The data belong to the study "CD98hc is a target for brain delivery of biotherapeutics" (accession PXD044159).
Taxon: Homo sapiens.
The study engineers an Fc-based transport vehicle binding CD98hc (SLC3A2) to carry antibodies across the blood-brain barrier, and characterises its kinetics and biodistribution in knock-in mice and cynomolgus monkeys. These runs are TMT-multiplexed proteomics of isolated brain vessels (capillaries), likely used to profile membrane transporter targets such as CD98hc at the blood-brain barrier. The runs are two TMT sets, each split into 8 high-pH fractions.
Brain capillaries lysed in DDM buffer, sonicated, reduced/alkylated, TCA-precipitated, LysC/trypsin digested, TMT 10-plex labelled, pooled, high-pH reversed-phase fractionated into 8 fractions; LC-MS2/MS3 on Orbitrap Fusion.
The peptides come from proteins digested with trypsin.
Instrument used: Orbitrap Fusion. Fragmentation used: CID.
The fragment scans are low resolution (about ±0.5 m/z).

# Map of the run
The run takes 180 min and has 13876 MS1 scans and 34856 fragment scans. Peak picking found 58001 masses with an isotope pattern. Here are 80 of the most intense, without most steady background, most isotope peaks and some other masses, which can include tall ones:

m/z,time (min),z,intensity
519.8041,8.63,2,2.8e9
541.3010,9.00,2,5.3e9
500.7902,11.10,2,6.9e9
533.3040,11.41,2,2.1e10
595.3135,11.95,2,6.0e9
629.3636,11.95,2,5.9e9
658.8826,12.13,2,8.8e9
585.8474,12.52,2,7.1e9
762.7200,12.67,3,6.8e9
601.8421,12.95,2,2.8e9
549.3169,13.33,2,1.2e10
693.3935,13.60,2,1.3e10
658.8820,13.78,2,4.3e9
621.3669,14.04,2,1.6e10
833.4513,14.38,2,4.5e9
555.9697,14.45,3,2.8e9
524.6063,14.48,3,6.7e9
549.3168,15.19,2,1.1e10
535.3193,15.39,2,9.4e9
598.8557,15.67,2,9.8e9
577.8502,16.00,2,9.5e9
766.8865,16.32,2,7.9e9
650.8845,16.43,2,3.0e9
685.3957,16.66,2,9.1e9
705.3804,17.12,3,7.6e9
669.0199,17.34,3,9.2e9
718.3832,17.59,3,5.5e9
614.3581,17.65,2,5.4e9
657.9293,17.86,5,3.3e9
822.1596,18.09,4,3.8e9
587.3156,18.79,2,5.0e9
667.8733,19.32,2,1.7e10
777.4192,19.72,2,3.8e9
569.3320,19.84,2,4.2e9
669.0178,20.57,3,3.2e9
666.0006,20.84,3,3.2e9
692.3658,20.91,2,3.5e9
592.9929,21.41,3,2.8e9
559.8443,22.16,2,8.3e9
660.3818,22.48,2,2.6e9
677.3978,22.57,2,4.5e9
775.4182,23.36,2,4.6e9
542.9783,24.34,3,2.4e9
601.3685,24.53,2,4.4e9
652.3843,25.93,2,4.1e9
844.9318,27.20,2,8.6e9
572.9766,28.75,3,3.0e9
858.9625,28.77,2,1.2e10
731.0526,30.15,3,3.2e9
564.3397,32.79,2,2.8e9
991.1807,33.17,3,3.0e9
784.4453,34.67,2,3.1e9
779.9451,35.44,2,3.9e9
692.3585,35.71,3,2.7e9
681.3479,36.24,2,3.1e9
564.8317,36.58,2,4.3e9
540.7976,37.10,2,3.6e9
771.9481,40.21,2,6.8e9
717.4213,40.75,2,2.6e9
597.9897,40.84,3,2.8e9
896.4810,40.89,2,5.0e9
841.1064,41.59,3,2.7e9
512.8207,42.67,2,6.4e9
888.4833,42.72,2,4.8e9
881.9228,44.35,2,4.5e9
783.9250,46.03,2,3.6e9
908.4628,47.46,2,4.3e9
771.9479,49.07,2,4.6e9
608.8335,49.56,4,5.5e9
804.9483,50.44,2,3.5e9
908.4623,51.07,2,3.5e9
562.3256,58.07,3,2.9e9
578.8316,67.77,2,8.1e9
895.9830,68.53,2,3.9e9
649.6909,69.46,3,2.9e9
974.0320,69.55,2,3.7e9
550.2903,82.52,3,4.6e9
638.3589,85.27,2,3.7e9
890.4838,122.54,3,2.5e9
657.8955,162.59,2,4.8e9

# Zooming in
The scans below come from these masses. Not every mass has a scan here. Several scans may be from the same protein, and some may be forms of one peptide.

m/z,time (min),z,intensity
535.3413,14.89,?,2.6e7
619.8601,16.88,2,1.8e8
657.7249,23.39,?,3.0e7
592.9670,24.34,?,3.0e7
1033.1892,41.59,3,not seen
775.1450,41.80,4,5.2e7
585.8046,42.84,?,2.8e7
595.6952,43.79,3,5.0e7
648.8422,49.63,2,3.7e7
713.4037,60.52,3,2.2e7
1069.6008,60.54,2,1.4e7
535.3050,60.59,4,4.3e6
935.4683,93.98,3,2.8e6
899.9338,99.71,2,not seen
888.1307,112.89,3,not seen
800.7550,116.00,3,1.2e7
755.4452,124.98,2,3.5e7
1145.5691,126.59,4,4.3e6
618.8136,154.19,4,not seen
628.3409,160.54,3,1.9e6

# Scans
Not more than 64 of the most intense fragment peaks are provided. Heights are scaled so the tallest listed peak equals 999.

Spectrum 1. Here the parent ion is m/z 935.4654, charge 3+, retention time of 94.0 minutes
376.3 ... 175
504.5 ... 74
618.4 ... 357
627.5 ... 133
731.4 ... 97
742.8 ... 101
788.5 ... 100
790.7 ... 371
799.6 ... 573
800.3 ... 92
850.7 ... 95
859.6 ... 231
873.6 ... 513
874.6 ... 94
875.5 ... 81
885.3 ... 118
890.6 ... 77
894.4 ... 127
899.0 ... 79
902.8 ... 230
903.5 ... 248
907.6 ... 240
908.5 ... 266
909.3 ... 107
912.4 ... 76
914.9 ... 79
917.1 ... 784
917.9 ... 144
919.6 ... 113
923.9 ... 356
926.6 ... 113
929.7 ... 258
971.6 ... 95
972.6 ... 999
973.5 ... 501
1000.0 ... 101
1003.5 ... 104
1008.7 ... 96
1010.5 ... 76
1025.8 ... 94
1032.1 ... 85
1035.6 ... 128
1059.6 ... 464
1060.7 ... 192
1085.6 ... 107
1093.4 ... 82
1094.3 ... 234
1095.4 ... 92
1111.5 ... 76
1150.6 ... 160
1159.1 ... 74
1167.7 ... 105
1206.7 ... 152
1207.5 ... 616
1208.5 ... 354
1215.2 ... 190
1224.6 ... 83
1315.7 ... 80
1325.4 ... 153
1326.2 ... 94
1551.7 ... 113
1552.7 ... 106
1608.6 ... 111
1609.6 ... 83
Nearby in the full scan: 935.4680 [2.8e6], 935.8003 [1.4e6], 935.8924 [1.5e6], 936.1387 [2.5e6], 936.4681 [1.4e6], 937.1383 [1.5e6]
Leading candidate: [+229.1629]-QLFC[+57.0215]EQGDGGTEGHSPSGILEK[+229.1629]
Reliability: 0.99
Explained peaks: 376.3 (y1); 618.4 (y3 or b3); 627.5 (y10++ or y17-H2O+++); 731.4 (y4); 742.8 (y12++); 788.5 (y5); 799.6 (y14++); 873.6 (b14++); 885.3 (y16++); 917.1 (b15++); 929.7 (precursor-H2O+++); 972.6 (y7); 973.5 (y7 M+1); 1000.0 (b17-H2O++); 1035.6 (b6); 1059.6 (y8); 1060.7 (y8 M+1); 1094.3 (y19++ or b19++); 1150.6 (b20++); 1167.7 (y20++); 1207.5 (b8); 1208.5 (b8 M+1); 1215.2 (b21++ or y21-H2O++); 1551.7 (b12); 1552.7 (b12 M+1); 1608.6 (b13); 1609.6 (b13 M+1)

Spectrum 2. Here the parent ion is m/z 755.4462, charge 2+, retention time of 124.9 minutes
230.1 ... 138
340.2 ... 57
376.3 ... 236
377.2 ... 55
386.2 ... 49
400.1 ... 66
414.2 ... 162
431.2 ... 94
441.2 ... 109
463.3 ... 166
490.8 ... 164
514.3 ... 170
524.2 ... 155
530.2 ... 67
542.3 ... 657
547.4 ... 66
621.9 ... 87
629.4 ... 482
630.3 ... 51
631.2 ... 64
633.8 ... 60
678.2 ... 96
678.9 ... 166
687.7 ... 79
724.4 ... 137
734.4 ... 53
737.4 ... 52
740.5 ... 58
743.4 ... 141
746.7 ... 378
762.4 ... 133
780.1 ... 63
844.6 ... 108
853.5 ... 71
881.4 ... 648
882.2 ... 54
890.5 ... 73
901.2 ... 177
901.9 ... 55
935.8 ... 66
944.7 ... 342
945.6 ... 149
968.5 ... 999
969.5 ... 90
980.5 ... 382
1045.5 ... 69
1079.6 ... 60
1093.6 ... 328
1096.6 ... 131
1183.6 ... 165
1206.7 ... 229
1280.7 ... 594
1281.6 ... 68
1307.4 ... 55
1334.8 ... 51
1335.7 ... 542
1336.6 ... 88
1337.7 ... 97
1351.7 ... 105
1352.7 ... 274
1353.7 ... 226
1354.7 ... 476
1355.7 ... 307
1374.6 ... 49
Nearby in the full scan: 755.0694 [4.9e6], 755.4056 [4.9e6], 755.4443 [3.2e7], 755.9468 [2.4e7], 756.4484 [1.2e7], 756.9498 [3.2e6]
Leading candidate: [+229.1629]-PSQPIEVLLER
Reliability: 0.99
Explained peaks: 386.2 (a2); 400.1 (y3-NH3); 414.2 (b2); 514.3 (a3); 524.2 (b3-H2O); 530.2 (y4); 542.3 (b3); 629.4 (y5); 630.3 (y5 M+1); 724.4 (a5); 734.4 (b5-H2O); 740.5 (y6-H2O); 746.7 (precursor-H2O++); 881.4 (b6); 882.2 (b6 M+1); 968.5 (y8); 969.5 (y8 M+1); 980.5 (b7); 1079.6 (y9-NH3); 1093.6 (b8); 1096.6 (y9); 1183.6 (y10); 1206.7 (b9); 1335.7 (b10); 1336.6 (b10 M+1)

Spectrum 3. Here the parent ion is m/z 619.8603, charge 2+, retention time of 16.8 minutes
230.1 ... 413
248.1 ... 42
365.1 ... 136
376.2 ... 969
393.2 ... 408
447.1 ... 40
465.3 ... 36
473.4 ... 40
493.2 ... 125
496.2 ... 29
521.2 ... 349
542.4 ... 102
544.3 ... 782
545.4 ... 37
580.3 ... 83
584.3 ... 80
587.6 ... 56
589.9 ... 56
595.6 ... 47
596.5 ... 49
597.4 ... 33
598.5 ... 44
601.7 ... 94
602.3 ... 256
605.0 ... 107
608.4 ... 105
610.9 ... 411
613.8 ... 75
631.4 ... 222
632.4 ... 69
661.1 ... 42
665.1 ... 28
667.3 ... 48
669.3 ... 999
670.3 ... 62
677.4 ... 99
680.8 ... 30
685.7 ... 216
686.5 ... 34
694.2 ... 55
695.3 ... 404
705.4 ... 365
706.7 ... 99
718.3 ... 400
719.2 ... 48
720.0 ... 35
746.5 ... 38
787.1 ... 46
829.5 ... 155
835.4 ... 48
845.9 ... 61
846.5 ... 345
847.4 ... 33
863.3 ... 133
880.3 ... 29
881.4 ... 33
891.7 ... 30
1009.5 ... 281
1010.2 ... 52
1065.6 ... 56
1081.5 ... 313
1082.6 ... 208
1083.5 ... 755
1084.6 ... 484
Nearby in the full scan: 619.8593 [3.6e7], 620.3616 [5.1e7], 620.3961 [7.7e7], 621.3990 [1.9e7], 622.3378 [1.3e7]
Leading candidate: [+229.1629]-YQSSPAK[+229.1629]
Reliability: 0.99
Explained peaks: 365.1 (a1); 376.2 (y1); 393.2 (b1); 447.1 (y2); 493.2 (a2); 521.2 (b2); 544.3 (y3); 545.4 (y3 M+1); 580.3 (a3); 608.4 (b3); 610.9 (precursor-H2O++); 631.4 (y4); 632.4 (y4 M+1); 667.3 (a4); 677.4 (b4-H2O); 695.3 (b4); 718.3 (y5); 719.2 (y5 M+1); 829.5 (y6-NH3); 835.4 (a6); 846.5 (y6); 847.4 (y6 M+1); 863.3 (b6)

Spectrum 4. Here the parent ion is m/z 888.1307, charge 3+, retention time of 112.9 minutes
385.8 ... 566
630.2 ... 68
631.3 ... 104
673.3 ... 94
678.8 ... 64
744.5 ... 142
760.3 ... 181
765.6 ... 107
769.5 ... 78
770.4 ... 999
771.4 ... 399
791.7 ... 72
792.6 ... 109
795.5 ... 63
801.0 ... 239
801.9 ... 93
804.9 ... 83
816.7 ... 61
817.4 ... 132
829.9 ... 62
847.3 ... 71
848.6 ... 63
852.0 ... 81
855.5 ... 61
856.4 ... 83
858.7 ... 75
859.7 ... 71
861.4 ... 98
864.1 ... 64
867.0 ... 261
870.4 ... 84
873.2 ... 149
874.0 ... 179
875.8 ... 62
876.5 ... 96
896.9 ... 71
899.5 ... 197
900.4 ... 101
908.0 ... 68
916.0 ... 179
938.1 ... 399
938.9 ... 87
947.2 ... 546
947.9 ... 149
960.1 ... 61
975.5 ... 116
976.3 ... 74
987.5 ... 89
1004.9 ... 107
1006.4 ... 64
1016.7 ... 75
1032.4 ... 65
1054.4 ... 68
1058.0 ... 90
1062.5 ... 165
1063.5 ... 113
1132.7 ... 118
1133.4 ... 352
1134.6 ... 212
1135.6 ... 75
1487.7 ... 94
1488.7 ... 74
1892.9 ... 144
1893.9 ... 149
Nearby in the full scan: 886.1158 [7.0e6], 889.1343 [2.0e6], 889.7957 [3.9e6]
Leading candidate: [+229.1629]-ELGC[+57.0215]GAASGTPSGILYEPPAEK[+229.1629]
Reliability: 0.90
Explained peaks: 385.8 (y5++); 673.3 (y4 or y10++); 678.8 (b13-H2O++); 744.5 (b14++); 765.6 (y12++); 770.4 (y5); 771.4 (y5 M+1); 801.0 (b15++); 817.4 (b6); 870.4 (b7-H2O); 899.5 (y6); 900.4 (y6 M+1); 938.1 (b17-H2O++); 947.2 (b17++); 975.5 (b8); 976.3 (b8 M+1); 987.5 (y18++); 1032.4 (b9); 1062.5 (y7); 1063.5 (y7 M+1); 1133.4 (b10); 1134.6 (b10 M+1); 1487.7 (b14); 1488.7 (b14 M+1); 1892.9 (b17); 1893.9 (b17 M+1)

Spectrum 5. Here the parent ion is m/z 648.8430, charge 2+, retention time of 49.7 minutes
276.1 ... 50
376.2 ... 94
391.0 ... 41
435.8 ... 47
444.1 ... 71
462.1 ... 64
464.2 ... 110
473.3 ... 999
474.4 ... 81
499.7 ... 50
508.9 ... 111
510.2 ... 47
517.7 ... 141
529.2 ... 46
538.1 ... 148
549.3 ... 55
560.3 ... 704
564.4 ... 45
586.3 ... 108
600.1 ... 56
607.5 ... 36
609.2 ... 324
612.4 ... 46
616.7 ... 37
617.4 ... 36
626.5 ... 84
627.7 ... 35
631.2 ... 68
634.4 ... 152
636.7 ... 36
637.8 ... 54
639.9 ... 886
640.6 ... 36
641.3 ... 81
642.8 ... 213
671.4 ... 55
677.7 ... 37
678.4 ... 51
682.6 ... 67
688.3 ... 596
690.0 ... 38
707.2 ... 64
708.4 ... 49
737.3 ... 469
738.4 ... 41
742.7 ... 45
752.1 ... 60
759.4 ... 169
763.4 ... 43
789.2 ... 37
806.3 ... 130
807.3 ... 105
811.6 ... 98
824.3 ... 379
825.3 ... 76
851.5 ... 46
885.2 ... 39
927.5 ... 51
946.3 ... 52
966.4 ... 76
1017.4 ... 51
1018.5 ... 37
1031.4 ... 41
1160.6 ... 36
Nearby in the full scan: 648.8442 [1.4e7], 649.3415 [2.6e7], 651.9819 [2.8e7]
Leading candidate: FDFQAQSPK[+229.1629]
Reliability: 0.99
Explained peaks: 376.2 (y1); 444.1 (y6++); 473.3 (y2); 474.4 (y2 M+1); 508.9 (y7-H2O++); 517.7 (y7++); 538.1 (b4); 560.3 (y3); 609.2 (b5); 639.9 (precursor-H2O++); 671.4 (y4-NH3); 688.3 (y4); 737.3 (b6); 738.4 (b6 M+1); 759.4 (y5); 806.3 (b7-H2O); 824.3 (b7); 825.3 (b7 M+1); 1017.4 (y7-NH3); 1018.5 (y7-NH3 M+1)

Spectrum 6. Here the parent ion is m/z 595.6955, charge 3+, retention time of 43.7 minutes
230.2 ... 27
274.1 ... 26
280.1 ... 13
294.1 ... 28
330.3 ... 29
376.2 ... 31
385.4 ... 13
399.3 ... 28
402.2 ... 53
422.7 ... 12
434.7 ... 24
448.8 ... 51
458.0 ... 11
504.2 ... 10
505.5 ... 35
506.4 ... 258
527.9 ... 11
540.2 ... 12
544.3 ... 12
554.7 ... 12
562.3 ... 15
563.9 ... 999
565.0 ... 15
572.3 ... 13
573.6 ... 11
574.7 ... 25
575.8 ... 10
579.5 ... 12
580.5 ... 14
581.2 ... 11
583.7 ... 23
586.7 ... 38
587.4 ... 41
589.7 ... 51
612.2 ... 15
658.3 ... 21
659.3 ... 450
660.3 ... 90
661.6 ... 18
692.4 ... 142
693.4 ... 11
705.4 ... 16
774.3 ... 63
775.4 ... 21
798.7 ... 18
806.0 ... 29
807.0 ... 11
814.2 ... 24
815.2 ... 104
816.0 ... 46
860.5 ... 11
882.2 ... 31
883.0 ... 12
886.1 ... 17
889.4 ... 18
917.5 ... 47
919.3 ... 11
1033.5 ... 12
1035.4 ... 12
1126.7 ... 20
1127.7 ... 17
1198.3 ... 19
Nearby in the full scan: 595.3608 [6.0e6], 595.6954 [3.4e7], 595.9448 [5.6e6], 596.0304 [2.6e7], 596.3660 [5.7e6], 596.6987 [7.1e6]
Leading candidate: [+229.1629]-K[+229.1629]PLVDDPGEK[+229.1629]
Reliability: 0.99
Explained peaks: 294.1 (b1++); 330.3 (y4++); 376.2 (y1); 399.3 (b3++); 448.8 (b4++); 506.4 (b5++); 563.9 (b6++); 587.4 (b1); 589.7 (precursor-H2O+++); 659.3 (y4); 660.3 (y4 M+1); 774.3 (y5); 775.4 (y5 M+1); 889.4 (y6); 1126.7 (b6); 1127.7 (b6 M+1)

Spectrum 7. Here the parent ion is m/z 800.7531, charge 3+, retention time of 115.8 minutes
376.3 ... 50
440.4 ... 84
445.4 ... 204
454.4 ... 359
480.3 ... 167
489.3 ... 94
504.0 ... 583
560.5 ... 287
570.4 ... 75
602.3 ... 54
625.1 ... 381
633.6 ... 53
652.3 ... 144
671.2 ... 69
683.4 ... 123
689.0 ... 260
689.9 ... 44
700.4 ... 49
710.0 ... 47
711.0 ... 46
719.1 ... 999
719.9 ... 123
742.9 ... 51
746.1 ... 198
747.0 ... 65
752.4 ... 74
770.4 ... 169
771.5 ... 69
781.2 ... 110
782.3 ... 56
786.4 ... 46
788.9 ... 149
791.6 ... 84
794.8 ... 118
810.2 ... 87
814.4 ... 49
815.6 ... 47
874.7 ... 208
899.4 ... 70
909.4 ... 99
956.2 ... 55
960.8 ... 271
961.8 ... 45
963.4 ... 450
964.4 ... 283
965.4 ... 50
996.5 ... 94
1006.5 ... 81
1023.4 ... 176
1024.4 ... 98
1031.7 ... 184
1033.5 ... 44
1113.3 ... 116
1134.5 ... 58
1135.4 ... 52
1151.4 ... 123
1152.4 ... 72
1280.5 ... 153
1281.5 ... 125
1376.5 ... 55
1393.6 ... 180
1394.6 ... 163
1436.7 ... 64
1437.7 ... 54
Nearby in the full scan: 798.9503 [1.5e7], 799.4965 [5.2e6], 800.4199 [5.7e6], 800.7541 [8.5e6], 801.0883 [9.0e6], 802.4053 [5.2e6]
Leading candidate: [+229.1629]-AVGLISHVLEQNQEGDAAYR isolated at M+1
Reliability: 0.75
Also possible: [+229.1629]-AVGLISHVLEQN[+0.9840]QEGDAAYR (0.05)
Explained peaks (top candidate): 454.4 (b7++); 480.3 (y4); 504.0 (b8++); 560.5 (b9++); 570.4 (b4); 625.1 (b10++); 652.3 (y6); 683.4 (b5); 689.0 (b11++); 746.1 (b12++); 752.4 (b6-H2O); 770.4 (b6); 771.5 (b6 M+1); 781.2 (y7); 782.3 (y7 M+1); 810.2 (b13++); 874.7 (b14++); 909.4 (y8); 960.8 (b16++); 1006.5 (b8); 1023.4 (y9); 1024.4 (y9 M+1); 1031.7 (b18++); 1113.3 (b19++); 1134.5 (y10-NH3); 1135.4 (y10-NH3 M+1); 1151.4 (y10); 1152.4 (y10 M+1); 1280.5 (y11); 1281.5 (y11 M+1); 1376.5 (y12-NH3); 1393.6 (y12); 1394.6 (y12 M+1)

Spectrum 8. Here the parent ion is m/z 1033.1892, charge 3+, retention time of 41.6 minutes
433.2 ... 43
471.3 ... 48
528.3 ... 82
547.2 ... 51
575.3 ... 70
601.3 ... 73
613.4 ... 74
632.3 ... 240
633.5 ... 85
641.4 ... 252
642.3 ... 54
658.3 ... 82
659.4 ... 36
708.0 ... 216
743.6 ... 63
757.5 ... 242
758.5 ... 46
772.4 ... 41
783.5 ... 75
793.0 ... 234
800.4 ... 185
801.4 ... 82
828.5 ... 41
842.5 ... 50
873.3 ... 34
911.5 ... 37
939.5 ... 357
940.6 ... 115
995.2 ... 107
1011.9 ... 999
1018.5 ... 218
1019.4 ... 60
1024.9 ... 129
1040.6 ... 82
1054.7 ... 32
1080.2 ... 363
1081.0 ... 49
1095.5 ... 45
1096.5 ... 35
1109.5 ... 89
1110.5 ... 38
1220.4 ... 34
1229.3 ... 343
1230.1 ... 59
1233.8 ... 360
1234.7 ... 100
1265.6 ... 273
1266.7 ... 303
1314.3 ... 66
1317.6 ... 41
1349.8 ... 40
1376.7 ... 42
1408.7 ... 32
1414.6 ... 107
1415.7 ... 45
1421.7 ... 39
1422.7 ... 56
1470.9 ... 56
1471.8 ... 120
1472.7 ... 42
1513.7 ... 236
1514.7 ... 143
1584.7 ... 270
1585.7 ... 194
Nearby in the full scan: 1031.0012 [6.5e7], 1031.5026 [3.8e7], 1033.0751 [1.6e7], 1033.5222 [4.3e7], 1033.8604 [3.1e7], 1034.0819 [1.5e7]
Leading candidate: [+229.1629]-GLAGLP[+15.9949]GQP[+15.9949]GPP[+15.9949]GHP[+15.9949]GPP[+15.9949]GEP[+15.9949]GTDGAAGK[+229.1629]
Reliability: 0.65
Explained peaks: 433.2 (y2); 471.3 (b3); 528.3 (b4); 575.3 (y4); 613.4 (a5); 632.3 (y5); 633.5 (y5 M+1); 641.4 (b5); 642.3 (b5 M+1); 708.0 (y13++); 757.5 (b14++); 793.0 (y15++); 842.5 (b16++); 911.5 (a8); 939.5 (b8); 940.6 (b8 M+1); 995.2 (y19++); 1018.5 (y9); 1019.4 (y9 M+1); 1040.6 (b20++); 1080.2 (y21++); 1109.5 (b10); 1110.5 (b10 M+1); 1229.3 (y24++); 1233.8 (b24++); 1314.3 (y26++); 1317.6 (y12); 1349.8 (y27++); 1376.7 (b13); 1414.6 (y13); 1415.7 (y13 M+1); 1471.8 (y14); 1472.7 (y14 M+1); 1513.7 (b14); 1514.7 (b14 M+1); 1584.7 (y15); 1585.7 (y15 M+1)

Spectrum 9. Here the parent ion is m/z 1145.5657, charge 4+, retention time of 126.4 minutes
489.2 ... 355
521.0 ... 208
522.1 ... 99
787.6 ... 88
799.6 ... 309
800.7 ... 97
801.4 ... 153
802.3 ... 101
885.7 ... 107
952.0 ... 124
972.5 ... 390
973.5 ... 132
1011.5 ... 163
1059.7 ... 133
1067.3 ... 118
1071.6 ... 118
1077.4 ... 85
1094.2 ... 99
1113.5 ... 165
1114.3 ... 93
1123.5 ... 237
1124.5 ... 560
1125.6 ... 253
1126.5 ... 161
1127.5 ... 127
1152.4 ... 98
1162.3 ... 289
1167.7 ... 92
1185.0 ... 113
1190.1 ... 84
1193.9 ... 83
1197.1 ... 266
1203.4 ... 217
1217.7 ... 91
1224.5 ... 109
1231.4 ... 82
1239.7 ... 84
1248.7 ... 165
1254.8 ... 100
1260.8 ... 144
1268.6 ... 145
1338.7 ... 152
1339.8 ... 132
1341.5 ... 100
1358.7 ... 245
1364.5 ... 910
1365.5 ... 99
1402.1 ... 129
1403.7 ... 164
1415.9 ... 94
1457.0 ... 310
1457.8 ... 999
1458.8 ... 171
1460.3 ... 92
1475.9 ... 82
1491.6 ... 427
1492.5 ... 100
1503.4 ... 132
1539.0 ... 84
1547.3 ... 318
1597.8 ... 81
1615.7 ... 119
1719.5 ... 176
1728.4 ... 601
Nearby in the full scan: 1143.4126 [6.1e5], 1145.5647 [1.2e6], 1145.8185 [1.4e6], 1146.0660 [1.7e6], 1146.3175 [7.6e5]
Relative to scan 1, this peptide measures about 1774.86 Da heavier. Recurring here: scan 1's y7, y8, y14++ and y20++.
Leading candidate: [+229.1629]-SGDPSQPLLPQHSSLETQ[+0.9840]LFC[+57.0215]EQGDGGTEGHSPSGILEK[+229.1629]
Reliability: 0.75
Also possible: [+229.1629]-SGDPSQPLLPQHSSLETQLFC[+57.0215]EQ[+0.9840]GDGGTEGHSPSGILEK[+229.1629] (0.10)
Explained peaks (top candidate): 489.2 (b3); 787.6 (b13++); 799.6 (y14++); 801.4 (b6); 802.3 (b6 M+1); 952.0 (b16++); 972.5 (y7); 973.5 (y7 M+1); 1011.5 (b8); 1059.7 (y8); 1067.3 (b18++); 1094.2 (y19++); 1123.5 (b19++); 1124.5 (b9); 1125.6 (b9 M+1); 1167.7 (y20++); 1197.1 (b20++); 1224.5 (y21++); 1341.5 (b22++); 1364.5 (y36+++); 1403.7 (y24++); 1460.3 (y25++); 1491.6 (b25++); 1547.3 (y27++); 1597.8 (y14); 1615.7 (y28++); 1728.4 (y30++)

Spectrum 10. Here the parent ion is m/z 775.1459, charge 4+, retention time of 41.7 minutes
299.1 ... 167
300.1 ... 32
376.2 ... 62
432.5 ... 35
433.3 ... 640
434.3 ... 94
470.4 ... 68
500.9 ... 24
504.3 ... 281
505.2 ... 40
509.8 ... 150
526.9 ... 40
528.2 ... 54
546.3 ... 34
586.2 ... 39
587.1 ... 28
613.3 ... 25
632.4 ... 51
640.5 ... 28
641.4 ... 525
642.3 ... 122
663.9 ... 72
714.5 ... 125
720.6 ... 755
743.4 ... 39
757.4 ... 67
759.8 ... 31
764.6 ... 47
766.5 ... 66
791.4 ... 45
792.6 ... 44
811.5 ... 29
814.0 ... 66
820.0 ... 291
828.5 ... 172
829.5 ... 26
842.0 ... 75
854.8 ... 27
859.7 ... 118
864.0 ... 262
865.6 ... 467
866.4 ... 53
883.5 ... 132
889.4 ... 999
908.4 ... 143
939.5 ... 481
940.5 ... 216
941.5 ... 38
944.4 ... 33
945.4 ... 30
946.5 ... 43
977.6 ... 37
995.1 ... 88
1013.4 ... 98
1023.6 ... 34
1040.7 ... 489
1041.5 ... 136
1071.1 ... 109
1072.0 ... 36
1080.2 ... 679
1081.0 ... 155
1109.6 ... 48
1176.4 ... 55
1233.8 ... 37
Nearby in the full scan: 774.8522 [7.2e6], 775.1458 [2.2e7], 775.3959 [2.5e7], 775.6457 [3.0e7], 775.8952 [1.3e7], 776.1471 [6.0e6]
Leading candidate: unknown

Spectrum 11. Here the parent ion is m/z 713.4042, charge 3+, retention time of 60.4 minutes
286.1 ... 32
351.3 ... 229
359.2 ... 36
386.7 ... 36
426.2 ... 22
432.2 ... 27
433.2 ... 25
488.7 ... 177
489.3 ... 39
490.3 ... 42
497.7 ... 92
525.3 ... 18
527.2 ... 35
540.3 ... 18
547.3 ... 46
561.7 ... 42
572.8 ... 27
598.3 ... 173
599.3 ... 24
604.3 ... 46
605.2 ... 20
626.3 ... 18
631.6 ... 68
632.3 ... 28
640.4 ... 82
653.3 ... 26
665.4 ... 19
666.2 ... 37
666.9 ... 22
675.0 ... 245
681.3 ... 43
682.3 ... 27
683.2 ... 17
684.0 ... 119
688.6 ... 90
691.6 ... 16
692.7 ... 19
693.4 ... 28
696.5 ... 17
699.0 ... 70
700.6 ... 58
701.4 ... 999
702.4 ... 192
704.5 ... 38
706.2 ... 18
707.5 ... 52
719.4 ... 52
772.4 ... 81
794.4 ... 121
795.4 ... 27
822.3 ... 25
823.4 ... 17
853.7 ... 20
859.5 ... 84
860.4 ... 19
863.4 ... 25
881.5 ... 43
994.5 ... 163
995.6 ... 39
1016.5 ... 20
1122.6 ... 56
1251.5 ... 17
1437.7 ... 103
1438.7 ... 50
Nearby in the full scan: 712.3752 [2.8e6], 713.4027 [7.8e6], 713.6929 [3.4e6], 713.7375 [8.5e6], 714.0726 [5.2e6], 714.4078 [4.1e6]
Leading candidate: [+229.1629]-EPAAPVSIQR[+0.9840]SAPGGGGK[+229.1629]
Reliability: 0.90
Explained peaks: 351.3 (y6++); 386.7 (y7++); 490.3 (y3); 497.7 (b8++); 527.2 (b3); 547.3 (y4); 572.8 (y10++); 598.3 (b4); 599.3 (b4 M+1); 604.3 (y5); 605.2 (y5 M+1); 640.4 (b10++); 675.0 (b11-H2O++); 684.0 (b11++); 701.4 (y6); 702.4 (y6 M+1); 707.5 (precursor-H2O+++); 719.4 (b12++); 772.4 (y7); 794.4 (b6); 795.4 (b6 M+1); 859.5 (y8); 860.4 (y8 M+1); 863.4 (b7-H2O); 881.5 (b7); 994.5 (b8); 995.6 (b8 M+1); 1016.5 (y9); 1122.6 (b9); 1437.7 (b12); 1438.7 (b12 M+1)

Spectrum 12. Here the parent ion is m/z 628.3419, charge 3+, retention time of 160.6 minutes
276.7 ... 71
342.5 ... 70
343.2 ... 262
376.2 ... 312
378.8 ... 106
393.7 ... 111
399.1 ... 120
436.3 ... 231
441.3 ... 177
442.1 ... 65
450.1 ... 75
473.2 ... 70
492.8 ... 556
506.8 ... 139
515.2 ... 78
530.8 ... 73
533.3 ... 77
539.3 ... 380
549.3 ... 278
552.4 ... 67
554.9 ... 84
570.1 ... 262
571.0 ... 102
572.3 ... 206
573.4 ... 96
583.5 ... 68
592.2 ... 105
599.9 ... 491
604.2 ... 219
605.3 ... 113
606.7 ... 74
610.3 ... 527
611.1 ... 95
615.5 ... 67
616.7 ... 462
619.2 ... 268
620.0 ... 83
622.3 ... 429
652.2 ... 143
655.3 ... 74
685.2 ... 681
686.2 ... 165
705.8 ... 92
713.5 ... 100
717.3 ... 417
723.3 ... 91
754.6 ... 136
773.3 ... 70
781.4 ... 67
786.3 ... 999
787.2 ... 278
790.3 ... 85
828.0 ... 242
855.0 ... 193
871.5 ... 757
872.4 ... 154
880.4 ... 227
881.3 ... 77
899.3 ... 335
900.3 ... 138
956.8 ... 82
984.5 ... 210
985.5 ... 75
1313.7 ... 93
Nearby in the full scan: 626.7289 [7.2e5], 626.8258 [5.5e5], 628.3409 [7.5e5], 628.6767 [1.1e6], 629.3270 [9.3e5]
Leading candidate: [+229.1629]-ALSAIADLLTN[+0.9840]EHER
Reliability: 0.95
Explained peaks: 343.2 (y5++ or b5++); 378.8 (b6++); 393.7 (y6++); 436.3 (b7++); 441.3 (y3 or y7-H2O++); 450.1 (y7++); 473.2 (a3); 492.8 (b8++); 506.8 (y8++); 549.3 (b9++); 570.1 (y4); 571.0 (y4 M+1); 572.3 (b4); 573.4 (b4 M+1); 599.9 (b10++ or y10++); 622.3 (precursor-H2O+++); 685.2 (y5); 686.2 (y5 M+1); 781.4 (b13-H2O++); 786.3 (y6); 787.2 (y6 M+1); 790.3 (b13++); 855.0 (b14++); 871.5 (b7); 872.4 (b7 M+1); 899.3 (y7); 900.3 (y7 M+1); 984.5 (b8); 985.5 (b8 M+1); 1313.7 (b11)

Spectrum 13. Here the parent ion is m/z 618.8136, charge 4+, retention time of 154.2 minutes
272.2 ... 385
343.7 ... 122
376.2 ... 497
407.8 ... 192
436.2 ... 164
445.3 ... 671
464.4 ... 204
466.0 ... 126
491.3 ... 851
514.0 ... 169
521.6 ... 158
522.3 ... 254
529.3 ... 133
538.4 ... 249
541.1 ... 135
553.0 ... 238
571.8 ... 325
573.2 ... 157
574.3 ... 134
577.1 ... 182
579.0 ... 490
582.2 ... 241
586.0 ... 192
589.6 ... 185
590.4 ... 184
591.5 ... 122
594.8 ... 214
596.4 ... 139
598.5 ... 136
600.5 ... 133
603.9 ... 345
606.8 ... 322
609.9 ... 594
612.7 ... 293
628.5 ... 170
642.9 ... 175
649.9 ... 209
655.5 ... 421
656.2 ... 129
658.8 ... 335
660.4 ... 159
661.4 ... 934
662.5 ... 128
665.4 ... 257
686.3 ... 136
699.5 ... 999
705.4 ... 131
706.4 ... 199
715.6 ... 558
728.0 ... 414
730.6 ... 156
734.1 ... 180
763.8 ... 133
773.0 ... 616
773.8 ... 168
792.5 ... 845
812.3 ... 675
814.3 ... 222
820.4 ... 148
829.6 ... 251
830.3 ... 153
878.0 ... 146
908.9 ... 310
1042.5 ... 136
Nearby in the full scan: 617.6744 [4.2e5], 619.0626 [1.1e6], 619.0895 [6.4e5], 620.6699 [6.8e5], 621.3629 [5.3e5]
Leading candidate: [+229.1629]-MPDLQLDWTFEEPPRDPR isolated at M+1
Reliability: 0.90
Explained peaks: 272.2 (y2); 571.8 (y9++); 573.2 (b3); 665.4 (b9++); 686.3 (b4); 715.6 (y11++); 773.0 (y12++); 814.3 (b5); 829.6 (y13++); 1042.5 (b7)

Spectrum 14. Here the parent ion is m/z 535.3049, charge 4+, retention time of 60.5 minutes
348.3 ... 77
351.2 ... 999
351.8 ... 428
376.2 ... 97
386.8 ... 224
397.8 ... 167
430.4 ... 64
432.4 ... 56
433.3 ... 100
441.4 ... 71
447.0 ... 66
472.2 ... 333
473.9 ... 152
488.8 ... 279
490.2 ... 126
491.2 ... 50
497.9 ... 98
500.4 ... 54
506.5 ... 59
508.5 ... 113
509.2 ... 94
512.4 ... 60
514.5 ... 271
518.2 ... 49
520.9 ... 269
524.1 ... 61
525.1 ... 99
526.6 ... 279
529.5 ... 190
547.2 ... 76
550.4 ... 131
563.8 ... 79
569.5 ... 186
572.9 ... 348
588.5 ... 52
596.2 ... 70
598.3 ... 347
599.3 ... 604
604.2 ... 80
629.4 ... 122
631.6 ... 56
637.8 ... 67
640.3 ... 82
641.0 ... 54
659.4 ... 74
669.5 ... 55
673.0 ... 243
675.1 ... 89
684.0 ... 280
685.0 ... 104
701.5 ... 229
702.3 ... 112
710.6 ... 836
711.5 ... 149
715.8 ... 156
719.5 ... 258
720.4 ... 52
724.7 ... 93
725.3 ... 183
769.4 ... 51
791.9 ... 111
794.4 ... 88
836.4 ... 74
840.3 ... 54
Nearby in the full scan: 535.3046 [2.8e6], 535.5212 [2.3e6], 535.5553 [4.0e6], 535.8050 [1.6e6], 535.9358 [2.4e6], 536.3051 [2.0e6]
The same neutral mass as scan 11, at another charge and at about the same time. A modification may sit on another residue here, which would move the fragments between the two sites. Shared peaks include scan 11's b12++, y3, y4, y5, y6, y6++, y7++ and y10++.
Leading candidate: [+229.1629]-EPAAPVSIQ[+0.9840]RSAPGGGGK[+229.1629]
Reliability: 0.75
Also possible: [+229.1629]-EPAAPVSIQR[+0.9840]SAPGGGGK[+229.1629] (0.15)
Explained peaks (top candidate): 351.2 (y6++); 376.2 (y1); 386.8 (y7++); 433.3 (y2); 472.2 (y3-H2O); 490.2 (y3); 491.2 (y3 M+1); 509.2 (b3-H2O); 547.2 (y4); 572.9 (y10++); 598.3 (b4); 604.2 (y5); 629.4 (y11++); 640.3 (b10++); 673.0 (y12++); 684.0 (b11++); 701.5 (y6); 710.6 (b12-H2O++); 719.5 (b12++); 794.4 (b6)

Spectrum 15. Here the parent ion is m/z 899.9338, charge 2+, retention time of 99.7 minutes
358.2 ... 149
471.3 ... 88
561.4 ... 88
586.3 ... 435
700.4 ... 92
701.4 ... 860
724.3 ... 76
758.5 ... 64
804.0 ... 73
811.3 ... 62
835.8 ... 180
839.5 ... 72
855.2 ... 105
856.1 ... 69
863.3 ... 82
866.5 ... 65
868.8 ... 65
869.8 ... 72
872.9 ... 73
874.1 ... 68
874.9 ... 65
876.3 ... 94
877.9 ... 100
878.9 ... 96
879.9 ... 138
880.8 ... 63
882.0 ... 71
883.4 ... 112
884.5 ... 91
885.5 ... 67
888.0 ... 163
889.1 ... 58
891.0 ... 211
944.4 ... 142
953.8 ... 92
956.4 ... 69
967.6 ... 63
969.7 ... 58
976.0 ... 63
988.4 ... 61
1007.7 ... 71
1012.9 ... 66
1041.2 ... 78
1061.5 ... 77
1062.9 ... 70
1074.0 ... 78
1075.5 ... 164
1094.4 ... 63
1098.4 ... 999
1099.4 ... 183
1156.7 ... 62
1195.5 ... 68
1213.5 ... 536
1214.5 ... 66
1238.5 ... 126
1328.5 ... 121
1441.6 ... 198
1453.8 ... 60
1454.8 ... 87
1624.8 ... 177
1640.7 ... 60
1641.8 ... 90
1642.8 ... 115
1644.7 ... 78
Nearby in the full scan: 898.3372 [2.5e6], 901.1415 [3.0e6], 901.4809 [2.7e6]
Leading candidate: [+229.1629]-QIDDGWMYGTVER
Reliability: 0.99
Explained peaks: 358.2 (b1); 471.3 (b2); 561.4 (y5); 586.3 (b3); 701.4 (b4); 724.3 (y6); 758.5 (b5); 855.2 (y7); 856.1 (y7 M+1); 891.0 (precursor-H2O++); 944.4 (b6); 1075.5 (b7); 1098.4 (y9); 1099.4 (y9 M+1); 1195.5 (y10-H2O); 1213.5 (y10); 1214.5 (y10 M+1); 1238.5 (b8); 1328.5 (y11); 1441.6 (y12); 1624.8 (b12)

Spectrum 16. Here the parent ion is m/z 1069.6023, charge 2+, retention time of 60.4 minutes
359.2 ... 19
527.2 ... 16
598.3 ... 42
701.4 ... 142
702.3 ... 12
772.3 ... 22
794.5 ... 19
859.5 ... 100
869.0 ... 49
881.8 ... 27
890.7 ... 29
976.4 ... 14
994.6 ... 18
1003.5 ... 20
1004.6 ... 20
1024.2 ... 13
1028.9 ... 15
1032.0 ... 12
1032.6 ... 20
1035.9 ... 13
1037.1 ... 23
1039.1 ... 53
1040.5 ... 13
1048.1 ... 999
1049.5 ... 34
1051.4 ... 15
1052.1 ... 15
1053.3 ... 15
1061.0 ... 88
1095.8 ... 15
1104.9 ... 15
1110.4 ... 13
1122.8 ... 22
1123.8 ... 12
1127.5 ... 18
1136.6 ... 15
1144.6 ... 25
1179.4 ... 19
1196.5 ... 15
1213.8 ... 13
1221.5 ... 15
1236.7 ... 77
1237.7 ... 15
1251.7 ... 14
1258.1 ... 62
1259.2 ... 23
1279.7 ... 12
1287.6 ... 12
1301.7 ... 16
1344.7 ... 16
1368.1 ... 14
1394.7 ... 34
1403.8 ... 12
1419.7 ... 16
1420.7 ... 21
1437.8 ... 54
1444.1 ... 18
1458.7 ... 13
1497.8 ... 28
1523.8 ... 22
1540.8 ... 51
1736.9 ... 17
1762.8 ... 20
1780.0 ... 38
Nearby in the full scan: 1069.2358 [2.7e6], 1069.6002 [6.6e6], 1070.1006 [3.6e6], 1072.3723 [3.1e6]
Leading candidate: [+229.1629]-EPAAPVSIQR[+0.9840]SAPGGGGK[+229.1629]
Reliability: 0.45
Also possible: [+229.1629]-EPAAPVSIQ[+0.9840]RSAPGGGGK[+229.1629] (0.45)
Explained peaks (top candidate): 598.3 (b4); 701.4 (y6); 702.3 (y6 M+1); 772.3 (y7); 859.5 (y8); 890.7 (y17++); 1122.8 (b9); 1123.8 (b9 M+1); 1144.6 (y10); 1420.7 (b12-NH3); 1437.8 (b12); 1523.8 (y14-NH3); 1540.8 (y14); 1762.8 (b17); 1780.0 (y17)

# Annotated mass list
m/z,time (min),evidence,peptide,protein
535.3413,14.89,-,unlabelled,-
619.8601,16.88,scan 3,[+229.1629]-YQSSPAK[+229.1629],SLC4A1
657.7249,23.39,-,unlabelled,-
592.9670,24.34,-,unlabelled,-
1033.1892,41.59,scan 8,[+229.1629]-GLAGLP[+15.9949]GQP[+15.9949]GPP[+15.9949]GHP[+15.9949]GPP[+15.9949]GEP[+15.9949]GTDGAAGK[+229.1629] (uncertain),"COL16A1, if the peptide is right"
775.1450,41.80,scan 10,unlabelled,-
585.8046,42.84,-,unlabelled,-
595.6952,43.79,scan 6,[+229.1629]-K[+229.1629]PLVDDPGEK[+229.1629],SORBS3
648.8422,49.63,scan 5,FDFQAQSPK[+229.1629],SORBS3
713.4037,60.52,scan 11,[+229.1629]-EPAAPVSIQR[+0.9840]SAPGGGGK[+229.1629],LASP1
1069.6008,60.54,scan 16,[+229.1629]-EPAAPVSIQR[+0.9840]SAPGGGGK[+229.1629] (site uncertain),LASP1
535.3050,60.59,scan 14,[+229.1629]-EPAAPVSIQ[+0.9840]RSAPGGGGK[+229.1629] (site uncertain),LASP1
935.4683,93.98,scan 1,[+229.1629]-QLFC[+57.0215]EQGDGGTEGHSPSGILEK[+229.1629],SLC4A1
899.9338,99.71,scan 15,[+229.1629]-QIDDGWMYGTVER,LASP1
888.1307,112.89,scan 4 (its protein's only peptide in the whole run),[+229.1629]-ELGC[+57.0215]GAASGTPSGILYEPPAEK[+229.1629],CD5L (rests on one peptide)
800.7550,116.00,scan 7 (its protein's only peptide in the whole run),[+229.1629]-AVGLISHVLEQNQEGDAAYR isolated at M+1 (modification uncertain),AUH (rests on one peptide)
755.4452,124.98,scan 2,[+229.1629]-PSQPIEVLLER,SORBS3
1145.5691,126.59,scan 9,[+229.1629]-SGDPSQPLLPQHSSLETQ[+0.9840]LFC[+57.0215]EQGDGGTEGHSPSGILEK[+229.1629] (site uncertain),SLC4A1
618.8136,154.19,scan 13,[+229.1629]-MPDLQLDWTFEEPPRDPR isolated at M+1,SORBS3
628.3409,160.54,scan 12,[+229.1629]-ALSAIADLLTN[+0.9840]EHER,CTNND1

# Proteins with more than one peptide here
- Scans 1, 3 and 9: 3 peptides of Band 3 anion transport protein (SLC4A1, P02730). These scans cover residues 181-219 and 347-353 of its 911 residues.
- Scans 2, 5, 6 and 13: 4 peptides of Vinexin (SORBS3, O60504). These scans cover residues 158-175, 257-277 and 389-397 of its 671 residues.
- Scans 11, 14, 15 and 16: 2 peptides of LIM and SH3 domain protein 1 (LASP1, Q14847). These scans cover residues 188-205 and 234-246 of its 261 residues.